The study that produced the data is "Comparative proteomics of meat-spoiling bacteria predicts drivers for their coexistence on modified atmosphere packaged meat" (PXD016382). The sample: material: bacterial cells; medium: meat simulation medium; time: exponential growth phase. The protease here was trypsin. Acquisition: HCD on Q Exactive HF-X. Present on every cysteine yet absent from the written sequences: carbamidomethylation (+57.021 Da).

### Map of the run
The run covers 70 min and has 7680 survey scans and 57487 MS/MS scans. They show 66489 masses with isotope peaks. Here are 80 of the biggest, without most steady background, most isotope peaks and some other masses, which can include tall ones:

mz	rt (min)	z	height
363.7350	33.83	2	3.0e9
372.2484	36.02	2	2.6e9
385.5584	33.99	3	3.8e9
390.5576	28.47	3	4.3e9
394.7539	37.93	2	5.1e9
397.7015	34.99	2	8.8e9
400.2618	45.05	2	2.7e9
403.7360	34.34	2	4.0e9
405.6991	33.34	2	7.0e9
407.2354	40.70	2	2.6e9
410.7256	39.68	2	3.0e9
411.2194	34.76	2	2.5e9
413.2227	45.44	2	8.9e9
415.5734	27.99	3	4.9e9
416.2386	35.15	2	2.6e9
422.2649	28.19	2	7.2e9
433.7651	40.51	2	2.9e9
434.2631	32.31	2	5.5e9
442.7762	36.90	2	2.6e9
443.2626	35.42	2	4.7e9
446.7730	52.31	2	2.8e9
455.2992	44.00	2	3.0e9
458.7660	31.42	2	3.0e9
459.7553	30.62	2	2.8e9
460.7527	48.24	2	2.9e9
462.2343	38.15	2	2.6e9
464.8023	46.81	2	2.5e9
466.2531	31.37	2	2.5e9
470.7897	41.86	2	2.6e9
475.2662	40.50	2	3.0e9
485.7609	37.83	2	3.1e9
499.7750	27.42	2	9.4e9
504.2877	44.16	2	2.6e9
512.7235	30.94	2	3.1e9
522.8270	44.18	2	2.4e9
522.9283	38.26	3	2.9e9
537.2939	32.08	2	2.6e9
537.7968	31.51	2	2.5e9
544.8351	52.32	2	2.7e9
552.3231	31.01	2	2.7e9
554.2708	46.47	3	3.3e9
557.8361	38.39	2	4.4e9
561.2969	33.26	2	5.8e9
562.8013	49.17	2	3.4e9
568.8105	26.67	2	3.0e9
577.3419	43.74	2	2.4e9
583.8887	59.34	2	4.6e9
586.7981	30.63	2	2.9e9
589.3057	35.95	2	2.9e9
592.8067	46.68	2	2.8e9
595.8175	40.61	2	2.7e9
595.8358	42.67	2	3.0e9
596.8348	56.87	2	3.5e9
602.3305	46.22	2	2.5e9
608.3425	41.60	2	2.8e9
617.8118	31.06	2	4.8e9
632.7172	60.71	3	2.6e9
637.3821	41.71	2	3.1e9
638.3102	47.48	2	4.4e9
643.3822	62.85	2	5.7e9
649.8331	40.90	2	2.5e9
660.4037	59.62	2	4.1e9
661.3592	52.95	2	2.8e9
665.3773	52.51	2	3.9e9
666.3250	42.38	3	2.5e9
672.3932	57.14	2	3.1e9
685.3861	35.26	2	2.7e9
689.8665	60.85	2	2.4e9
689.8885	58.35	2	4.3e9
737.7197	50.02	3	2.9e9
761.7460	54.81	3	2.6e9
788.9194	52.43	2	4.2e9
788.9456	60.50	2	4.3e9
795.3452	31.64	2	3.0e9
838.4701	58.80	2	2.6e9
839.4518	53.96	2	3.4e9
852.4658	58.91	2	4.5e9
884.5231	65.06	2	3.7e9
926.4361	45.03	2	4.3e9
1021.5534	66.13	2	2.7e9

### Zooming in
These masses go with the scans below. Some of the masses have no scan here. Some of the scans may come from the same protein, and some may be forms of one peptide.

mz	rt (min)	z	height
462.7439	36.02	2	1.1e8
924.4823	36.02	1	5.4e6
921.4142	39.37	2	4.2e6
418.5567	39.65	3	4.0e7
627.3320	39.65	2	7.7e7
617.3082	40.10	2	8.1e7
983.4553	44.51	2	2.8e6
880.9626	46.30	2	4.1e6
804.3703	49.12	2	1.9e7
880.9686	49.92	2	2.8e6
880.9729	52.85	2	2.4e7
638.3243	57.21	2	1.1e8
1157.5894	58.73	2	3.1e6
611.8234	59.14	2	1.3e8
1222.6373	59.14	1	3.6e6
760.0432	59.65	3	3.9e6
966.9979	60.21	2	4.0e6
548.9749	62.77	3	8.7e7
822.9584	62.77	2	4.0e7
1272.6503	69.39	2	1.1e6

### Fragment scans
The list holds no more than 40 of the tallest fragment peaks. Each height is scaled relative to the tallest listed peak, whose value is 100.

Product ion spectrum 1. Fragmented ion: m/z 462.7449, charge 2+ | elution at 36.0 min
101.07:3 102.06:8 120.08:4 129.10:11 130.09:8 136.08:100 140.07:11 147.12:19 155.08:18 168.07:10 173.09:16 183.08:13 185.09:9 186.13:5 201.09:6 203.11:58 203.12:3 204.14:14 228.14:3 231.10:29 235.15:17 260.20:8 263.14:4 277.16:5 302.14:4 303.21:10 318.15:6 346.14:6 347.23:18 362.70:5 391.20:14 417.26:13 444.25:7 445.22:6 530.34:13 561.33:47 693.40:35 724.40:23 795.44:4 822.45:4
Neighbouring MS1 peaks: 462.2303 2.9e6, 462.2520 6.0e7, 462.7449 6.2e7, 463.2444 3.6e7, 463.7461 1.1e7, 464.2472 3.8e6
Candidate: EAYVDSLK (99%)
Peaks accounted for:
102.06 a1
129.10 y1-H2O
130.09 y1-NH3
136.08 imm(Y)
147.12 y1
173.09 a2
183.08 b2-H2O
201.09 b2
235.15 int YV-CO
260.20 y2
263.14 int YV
302.14 int VDS
346.14 b3-H2O
347.23 y3
362.70 y6²⁺
444.25 y4-H2O
445.22 b4-H2O
561.33 y5
724.40 y6
795.44 y7
Likely co-fragmented peptide: TEYLNVGK (2+), giving y2 204.14, b2 231.10, y3 303.21, y5 530.34, y6 693.40, y7 822.45

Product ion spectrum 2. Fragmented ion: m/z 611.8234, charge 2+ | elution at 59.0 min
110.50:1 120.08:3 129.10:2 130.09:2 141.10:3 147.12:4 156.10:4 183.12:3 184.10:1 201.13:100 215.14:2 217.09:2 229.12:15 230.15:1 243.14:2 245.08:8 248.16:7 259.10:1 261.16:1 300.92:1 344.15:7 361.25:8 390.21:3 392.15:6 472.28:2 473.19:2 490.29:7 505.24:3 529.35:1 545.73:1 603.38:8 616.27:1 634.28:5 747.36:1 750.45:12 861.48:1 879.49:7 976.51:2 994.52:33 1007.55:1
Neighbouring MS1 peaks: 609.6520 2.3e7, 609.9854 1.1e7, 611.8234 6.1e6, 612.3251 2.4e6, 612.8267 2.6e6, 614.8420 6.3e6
Candidate: DIDEFLELTK (99%)
Peaks accounted for:
120.08 imm(F)
129.10 y1-H2O
130.09 y1-NH3
147.12 y1
201.13 a2
215.14 int LT
217.09 int DE-CO
229.12 b2
243.14 int LE
245.08 int DE
248.16 y2
261.16 int FL
344.15 b3
361.25 y3
390.21 int EFL
392.15 int DEF
472.28 y4-H2O
473.19 b4
490.29 y4
505.24 int IDEF
603.38 y5
750.45 y6
861.48 y7-H2O
879.49 y7
976.51 y8-H2O
994.52 y8

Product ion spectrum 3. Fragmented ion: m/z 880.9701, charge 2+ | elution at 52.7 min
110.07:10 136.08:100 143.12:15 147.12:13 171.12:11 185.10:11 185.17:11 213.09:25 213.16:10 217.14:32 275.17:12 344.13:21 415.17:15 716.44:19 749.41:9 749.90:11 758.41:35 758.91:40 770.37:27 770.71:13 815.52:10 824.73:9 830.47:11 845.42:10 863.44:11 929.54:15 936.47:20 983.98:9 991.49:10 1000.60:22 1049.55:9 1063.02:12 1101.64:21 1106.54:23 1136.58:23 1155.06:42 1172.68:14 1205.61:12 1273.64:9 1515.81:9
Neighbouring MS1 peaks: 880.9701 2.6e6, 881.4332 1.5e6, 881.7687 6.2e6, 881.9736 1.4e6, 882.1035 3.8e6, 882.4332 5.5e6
Candidate: no peptide assigned

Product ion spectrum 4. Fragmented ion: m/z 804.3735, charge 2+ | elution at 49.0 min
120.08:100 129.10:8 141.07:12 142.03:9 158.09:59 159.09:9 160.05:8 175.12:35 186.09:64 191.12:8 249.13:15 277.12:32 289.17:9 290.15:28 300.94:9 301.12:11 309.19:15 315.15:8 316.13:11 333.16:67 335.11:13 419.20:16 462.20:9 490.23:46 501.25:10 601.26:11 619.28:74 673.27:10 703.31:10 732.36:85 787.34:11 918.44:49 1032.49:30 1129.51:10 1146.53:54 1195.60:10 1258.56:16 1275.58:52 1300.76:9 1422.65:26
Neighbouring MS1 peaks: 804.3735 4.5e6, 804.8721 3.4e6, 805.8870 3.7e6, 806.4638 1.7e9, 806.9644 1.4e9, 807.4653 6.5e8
Candidate: NAFENNWIEAEDR (99%)
Peaks accounted for:
120.08 imm(F)
158.09 a2
159.09 imm(W)
175.12 y1
186.09 b2
249.13 int FE-CO
277.12 int FE
290.15 y2
315.15 b3-H2O
316.13 b3-NH3
333.16 b3
419.20 y3
462.20 b4
490.23 y4
601.26 y5-H2O
619.28 y5
673.27 b6-NH3
703.31 y11-NH3²⁺
732.36 y6
918.44 y7
1032.49 y8
1129.51 y9-NH3
1146.53 y9
1275.58 y10
1422.65 y11

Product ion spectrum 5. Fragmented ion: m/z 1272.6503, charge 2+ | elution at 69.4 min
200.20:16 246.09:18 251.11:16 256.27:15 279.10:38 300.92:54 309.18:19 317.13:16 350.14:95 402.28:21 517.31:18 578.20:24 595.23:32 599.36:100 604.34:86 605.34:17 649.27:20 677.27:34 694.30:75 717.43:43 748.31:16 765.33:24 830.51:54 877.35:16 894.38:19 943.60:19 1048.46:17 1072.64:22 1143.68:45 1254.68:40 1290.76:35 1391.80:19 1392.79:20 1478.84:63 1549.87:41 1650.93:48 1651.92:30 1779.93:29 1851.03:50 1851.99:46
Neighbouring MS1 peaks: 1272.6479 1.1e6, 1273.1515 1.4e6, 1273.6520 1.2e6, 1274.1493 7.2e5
Candidate: DYAMNVAETASTFAEILISDAAIK (99%)
Peaks accounted for:
246.09 int MN
251.11 a2
279.10 b2
317.13 int AMN
350.14 b3
402.28 y4
517.31 y5
578.20 b5-NH3
595.23 b5
604.34 y6
677.27 b6-NH3
694.30 b6
717.43 y7
748.31 b7-NH3
765.33 b7
830.51 y8
877.35 b8-NH3
894.38 b8
943.60 y9
1048.46 b10-H2O
1072.64 y10
1143.68 y11
1290.76 y12
1391.80 y13
1478.84 y14
1549.87 y15
1650.93 y16

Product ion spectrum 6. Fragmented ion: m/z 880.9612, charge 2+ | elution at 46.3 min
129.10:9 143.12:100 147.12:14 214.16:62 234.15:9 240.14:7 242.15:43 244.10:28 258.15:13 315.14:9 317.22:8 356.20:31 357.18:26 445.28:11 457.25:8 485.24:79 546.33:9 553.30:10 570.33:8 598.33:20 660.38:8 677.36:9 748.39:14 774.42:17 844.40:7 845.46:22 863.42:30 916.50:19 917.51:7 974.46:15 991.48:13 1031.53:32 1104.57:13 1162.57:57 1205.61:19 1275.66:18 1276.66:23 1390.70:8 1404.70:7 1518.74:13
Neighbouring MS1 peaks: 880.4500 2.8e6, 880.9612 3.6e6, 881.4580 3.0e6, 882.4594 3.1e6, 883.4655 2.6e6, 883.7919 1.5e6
Candidate: LGSLNATLQN[Deamidated]ASNELSK (90%)
Peaks accounted for:
129.10 y1-H2O
143.12 a2
147.12 y1
234.15 y2
240.14 b3-H2O
258.15 b3
315.14 int QN[Deamidated]A
357.18 int LQN[Deamidated]
677.36 y6
748.39 y7
863.42 y8
974.46 y9-NH3
991.48 y9
1104.57 y10
1205.61 y11
1276.66 y12
1390.70 y13

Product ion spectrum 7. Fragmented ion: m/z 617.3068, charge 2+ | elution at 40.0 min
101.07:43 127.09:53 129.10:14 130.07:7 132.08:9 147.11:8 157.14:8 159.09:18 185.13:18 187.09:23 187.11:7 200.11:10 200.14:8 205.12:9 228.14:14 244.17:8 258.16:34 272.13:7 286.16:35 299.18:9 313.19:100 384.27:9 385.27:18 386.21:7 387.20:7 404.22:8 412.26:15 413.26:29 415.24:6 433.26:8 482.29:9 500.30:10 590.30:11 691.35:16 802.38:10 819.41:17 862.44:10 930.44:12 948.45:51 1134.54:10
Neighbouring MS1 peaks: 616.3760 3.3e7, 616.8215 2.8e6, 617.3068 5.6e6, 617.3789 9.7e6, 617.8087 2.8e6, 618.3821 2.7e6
Candidate: VWEQTWQEK (99%)
Peaks accounted for:
101.07 imm(Q)
129.10 y1-H2O
147.11 y1
159.09 imm(W)
258.16 a2
286.16 b2
386.21 y3-H2O
387.20 y3-NH3
404.22 y3
590.30 y4
691.35 y5
802.38 y6-NH3
819.41 y6
930.44 y7-H2O
948.45 y7
1134.54 y8

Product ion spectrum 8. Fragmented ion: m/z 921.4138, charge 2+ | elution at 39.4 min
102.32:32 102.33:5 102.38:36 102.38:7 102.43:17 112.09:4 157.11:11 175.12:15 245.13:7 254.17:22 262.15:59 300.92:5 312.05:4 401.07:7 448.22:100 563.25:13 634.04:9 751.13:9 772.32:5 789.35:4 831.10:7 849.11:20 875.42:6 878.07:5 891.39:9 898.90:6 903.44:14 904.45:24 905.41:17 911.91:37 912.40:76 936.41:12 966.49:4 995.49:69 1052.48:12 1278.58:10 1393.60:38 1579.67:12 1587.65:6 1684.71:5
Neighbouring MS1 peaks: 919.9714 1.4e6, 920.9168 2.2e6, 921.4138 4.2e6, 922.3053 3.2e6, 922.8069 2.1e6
Candidate: RPGGFCTEFPEDGESR via the M+1 peak (99%)
Peaks accounted for:
112.09 imm(R-NH3)
157.11 y1-H2O
175.12 y1
245.13 y2-NH3
254.17 b2
262.15 y2
448.22 y4
563.25 y5
772.32 y7-NH3
789.35 y7
905.41 b8
911.91 precursor-H2O²⁺
912.40 precursor-NH3²⁺
936.41 y8
1052.48 b9
1278.58 b11
1393.60 b12
1579.67 b14
1587.65 y14
1684.71 y15

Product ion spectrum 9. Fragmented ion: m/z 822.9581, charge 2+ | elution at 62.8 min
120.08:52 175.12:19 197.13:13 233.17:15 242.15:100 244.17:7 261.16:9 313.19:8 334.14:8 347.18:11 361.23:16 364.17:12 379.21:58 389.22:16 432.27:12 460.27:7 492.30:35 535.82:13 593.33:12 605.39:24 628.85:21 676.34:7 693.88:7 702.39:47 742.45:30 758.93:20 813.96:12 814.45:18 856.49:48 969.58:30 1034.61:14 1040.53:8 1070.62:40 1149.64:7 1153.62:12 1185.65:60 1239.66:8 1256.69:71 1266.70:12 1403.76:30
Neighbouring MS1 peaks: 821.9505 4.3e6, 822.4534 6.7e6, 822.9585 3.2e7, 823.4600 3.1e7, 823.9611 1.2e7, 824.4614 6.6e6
Candidate: GALFADTLNHLIGFR (99%)
Peaks accounted for:
120.08 imm(F)
175.12 y1
233.17 int LF-CO
242.15 b3
261.16 int LF
334.14 int FAD
361.23 a4
379.21 y3
389.22 b4
432.27 a5
460.27 b5
492.30 y4
535.82 y9²⁺
593.33 y10²⁺
605.39 y5
628.85 y11²⁺
676.34 b7
693.88 y12-NH3²⁺
702.39 y12²⁺
742.45 y6
758.93 y13²⁺
813.96 precursor-H2O²⁺
814.45 precursor-NH3²⁺
856.49 y7
969.58 y8
1040.53 b10
1070.62 y9
1153.62 b11
1185.65 y10
1239.66 y11-NH3
1256.69 y11
1266.70 b12
1403.76 y12

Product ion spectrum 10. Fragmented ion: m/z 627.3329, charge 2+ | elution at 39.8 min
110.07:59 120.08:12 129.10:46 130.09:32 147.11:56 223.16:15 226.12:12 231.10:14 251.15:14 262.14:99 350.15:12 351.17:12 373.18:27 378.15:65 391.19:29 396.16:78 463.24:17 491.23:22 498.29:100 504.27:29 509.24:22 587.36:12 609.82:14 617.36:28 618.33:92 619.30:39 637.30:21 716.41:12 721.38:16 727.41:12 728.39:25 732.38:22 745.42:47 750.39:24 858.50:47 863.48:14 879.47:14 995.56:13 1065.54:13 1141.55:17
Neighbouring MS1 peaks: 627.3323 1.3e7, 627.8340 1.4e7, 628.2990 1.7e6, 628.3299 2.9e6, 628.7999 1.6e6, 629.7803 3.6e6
Candidate: EEHIQLLEDK (99%)
Peaks accounted for:
110.07 imm(H)
129.10 y1-H2O
130.09 y1-NH3
147.11 y1
223.16 int HI-CO
231.10 a2
251.15 int HI
262.14 y2
373.18 y3-H2O
378.15 b3-H2O
391.19 y3
396.16 b3
491.23 b4-H2O
498.29 y8²⁺
504.27 y4
509.24 b4
617.36 y5
618.33 precursor-H2O²⁺
637.30 b5
727.41 y6-H2O
728.39 y6-NH3
732.38 b6-H2O
745.42 y6
750.39 b6
858.50 y7
863.48 b7
995.56 y8

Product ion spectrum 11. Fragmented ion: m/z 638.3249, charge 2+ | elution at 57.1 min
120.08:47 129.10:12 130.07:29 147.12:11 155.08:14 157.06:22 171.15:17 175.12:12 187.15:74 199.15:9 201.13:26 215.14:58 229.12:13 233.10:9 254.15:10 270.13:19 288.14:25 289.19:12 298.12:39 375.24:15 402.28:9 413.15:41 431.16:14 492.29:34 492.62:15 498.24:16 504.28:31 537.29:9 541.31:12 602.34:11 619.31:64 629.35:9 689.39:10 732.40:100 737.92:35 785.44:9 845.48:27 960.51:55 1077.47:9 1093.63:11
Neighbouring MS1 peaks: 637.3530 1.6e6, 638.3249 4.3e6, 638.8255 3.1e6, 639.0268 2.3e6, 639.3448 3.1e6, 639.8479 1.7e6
Candidate: EWDILDESLR (99%)
Peaks accounted for:
175.12 y1
201.13 int SL
229.12 int DI
288.14 a2
298.12 b2-H2O
375.24 y3
413.15 b3-H2O
431.16 b3
504.28 y4
619.31 y5
732.40 y6
845.48 y7
960.51 y8

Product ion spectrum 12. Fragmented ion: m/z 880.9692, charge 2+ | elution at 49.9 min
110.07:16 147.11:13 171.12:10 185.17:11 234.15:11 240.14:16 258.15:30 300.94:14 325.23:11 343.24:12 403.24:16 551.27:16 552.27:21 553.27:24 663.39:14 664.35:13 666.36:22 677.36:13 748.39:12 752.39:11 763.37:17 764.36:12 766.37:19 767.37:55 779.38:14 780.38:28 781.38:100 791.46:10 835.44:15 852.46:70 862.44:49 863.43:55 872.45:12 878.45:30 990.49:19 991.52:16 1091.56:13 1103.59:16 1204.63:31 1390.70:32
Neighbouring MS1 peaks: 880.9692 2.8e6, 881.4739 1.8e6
Same precursor as scan 6, but 4 min later. A modification may sit on another residue here, which would move the fragments between the two sites. Shared peaks include scan 6's b3, y1, y2, y6, y7 and y13.
Candidate: LGSLN[Deamidated]ATLQNASNELSK (98%)
Peaks accounted for:
147.11 y1
171.12 b2
234.15 y2
240.14 b3-H2O
258.15 b3
677.36 y6
748.39 y7
752.39 y14²⁺
862.44 y8
872.45 precursor-NH3²⁺
990.49 y9
1103.59 y10
1204.63 y11
1390.70 y13

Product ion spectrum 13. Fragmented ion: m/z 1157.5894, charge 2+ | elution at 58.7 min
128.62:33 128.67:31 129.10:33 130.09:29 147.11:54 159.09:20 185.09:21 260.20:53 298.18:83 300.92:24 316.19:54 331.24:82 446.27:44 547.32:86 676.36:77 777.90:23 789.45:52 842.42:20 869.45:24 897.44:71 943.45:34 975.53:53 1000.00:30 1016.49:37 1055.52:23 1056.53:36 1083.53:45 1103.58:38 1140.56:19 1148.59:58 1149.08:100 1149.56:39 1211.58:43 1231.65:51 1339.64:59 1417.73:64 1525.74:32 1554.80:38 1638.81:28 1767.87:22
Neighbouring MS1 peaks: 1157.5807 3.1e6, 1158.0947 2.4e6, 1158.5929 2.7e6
Candidate: TTLLSDEHWQQWLETDALK (99%)
Peaks accounted for:
129.10 y1-H2O
130.09 y1-NH3
147.11 y1
159.09 imm(W)
185.09 b2-H2O
260.20 y2
298.18 b3-H2O
316.19 b3
331.24 y3
446.27 y4
547.32 y5
676.36 y6
777.90 y12²⁺
789.45 y7
842.42 y13²⁺
869.45 a8
897.44 b8
943.45 y15²⁺
975.53 y8
1000.00 y16²⁺
1056.53 y17²⁺
1083.53 b9
1103.58 y9
1148.59 precursor-H2O²⁺
1149.08 precursor-NH3²⁺
1211.58 b10
1231.65 y10
1339.64 b11
1417.73 y11
1525.74 b12
1554.80 y12
1638.81 b13
1767.87 b14

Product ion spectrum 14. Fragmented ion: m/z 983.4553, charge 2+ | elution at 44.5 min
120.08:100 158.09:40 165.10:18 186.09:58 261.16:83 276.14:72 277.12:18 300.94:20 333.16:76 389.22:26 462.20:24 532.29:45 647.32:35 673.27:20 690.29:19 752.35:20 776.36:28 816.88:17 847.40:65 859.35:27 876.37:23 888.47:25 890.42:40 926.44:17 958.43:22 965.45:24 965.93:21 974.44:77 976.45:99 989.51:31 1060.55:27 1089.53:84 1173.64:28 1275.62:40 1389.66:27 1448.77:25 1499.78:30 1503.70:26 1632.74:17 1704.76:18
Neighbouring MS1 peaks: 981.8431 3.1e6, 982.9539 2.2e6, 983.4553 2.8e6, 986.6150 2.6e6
Candidate: NAFENNWIEAEDRDNK via the M+1 peak (99%)
Peaks accounted for:
120.08 imm(F)
158.09 a2
186.09 b2
261.16 y2
333.16 b3
462.20 b4
532.29 y4
647.32 y5
673.27 b6-NH3
690.29 b6
752.35 y12²⁺
776.36 y6
816.88 y13²⁺
847.40 y7
859.35 b7-NH3
876.37 b7
890.42 y14²⁺
958.43 y8-H2O
974.44 precursor-NH3²⁺
976.45 y8
1089.53 y9
1275.62 y10
1389.66 y11
1503.70 y12
1632.74 y13
1704.76 b14

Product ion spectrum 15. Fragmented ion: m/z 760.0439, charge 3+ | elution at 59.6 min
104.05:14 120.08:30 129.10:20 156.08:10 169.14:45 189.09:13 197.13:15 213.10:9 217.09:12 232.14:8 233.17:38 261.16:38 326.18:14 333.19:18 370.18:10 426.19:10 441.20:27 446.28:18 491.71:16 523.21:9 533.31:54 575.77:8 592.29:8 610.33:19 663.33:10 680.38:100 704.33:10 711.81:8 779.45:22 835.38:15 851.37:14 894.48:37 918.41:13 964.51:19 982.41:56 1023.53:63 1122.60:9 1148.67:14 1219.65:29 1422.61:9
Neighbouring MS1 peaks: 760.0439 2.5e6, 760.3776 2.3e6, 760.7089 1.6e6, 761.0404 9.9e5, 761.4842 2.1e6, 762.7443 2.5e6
Candidate: IFMTYDGSANTISTLAHELGH (90%)
Peaks accounted for:
104.05 imm(M)
120.08 imm(F)
156.08 y1
213.10 y2
233.17 a2
261.16 b2
592.29 y5
663.33 y6

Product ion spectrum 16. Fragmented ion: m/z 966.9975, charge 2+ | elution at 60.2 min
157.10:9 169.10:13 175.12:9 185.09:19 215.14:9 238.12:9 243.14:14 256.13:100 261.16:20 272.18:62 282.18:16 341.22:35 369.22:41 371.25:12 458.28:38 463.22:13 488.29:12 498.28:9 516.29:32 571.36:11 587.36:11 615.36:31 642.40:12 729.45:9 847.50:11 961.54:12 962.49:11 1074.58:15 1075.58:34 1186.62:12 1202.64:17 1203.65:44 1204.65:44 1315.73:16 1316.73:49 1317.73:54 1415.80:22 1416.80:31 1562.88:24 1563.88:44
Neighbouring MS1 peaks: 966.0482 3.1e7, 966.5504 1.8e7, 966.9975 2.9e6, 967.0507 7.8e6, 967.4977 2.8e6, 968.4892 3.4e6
Candidate: none found

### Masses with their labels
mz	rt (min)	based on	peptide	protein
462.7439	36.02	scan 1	EAYVDSLK	Putative oligoendopeptidase (A0A2X0QEI6)
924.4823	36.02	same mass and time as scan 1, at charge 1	EAYVDSLK	Putative oligoendopeptidase (A0A2X0QEI6)
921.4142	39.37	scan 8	RPGGFCTEFPEDGESR via the M+1 peak	Putative oligoendopeptidase (A0A2X0QEI6)
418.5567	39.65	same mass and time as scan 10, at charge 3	EEHIQLLEDK	Putative oligoendopeptidase (A0A2X0QEI6)
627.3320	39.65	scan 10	EEHIQLLEDK	Putative oligoendopeptidase (A0A2X0QEI6)
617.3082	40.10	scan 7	VWEQTWQEK	Putative oligoendopeptidase (A0A2X0QEI6)
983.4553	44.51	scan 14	NAFENNWIEAEDRDNK via the M+1 peak	Putative oligoendopeptidase (A0A2X0QEI6)
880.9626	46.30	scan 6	LGSLNATLQN[Deamidated]ASNELSK	Putative oligoendopeptidase (A0A2X0QEI6)
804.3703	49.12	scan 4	NAFENNWIEAEDR	Putative oligoendopeptidase (A0A2X0QEI6)
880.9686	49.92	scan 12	LGSLN[Deamidated]ATLQNASNELSK	Putative oligoendopeptidase (A0A2X0QEI6)
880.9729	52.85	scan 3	unknown	-
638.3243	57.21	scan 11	EWDILDESLR	Putative oligoendopeptidase (A0A2X0QEI6)
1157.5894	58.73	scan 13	TTLLSDEHWQQWLETDALK	Putative oligoendopeptidase (A0A2X0QEI6)
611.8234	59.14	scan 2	DIDEFLELTK	Putative oligoendopeptidase (A0A2X0QEI6)
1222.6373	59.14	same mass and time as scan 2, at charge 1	DIDEFLELTK	Putative oligoendopeptidase (A0A2X0QEI6)
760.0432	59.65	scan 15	IFMTYDGSANTISTLAHELGH	Putative oligoendopeptidase (A0A2X0QEI6)
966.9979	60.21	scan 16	unknown	-
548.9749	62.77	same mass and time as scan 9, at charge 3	GALFADTLNHLIGFR	Putative oligoendopeptidase (A0A2X0QEI6)
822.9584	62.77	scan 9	GALFADTLNHLIGFR	Putative oligoendopeptidase (A0A2X0QEI6)
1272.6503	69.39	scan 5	DYAMNVAETASTFAEILISDAAIK	Putative oligoendopeptidase (A0A2X0QEI6)

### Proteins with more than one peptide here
- Scans 1, 2, 4, 5, 6, 7, 8, 9, 10, 11, 12, 13, 14 and 15: 13 peptides of Putative oligoendopeptidase (BTBSAS_110032, A0A2X0QEI6). These scans cover residues 95-111, 113-131, 215-238, 246-255, 338-390, 406-429, 435-444, 489-496 and 586-595 of its 595 residues.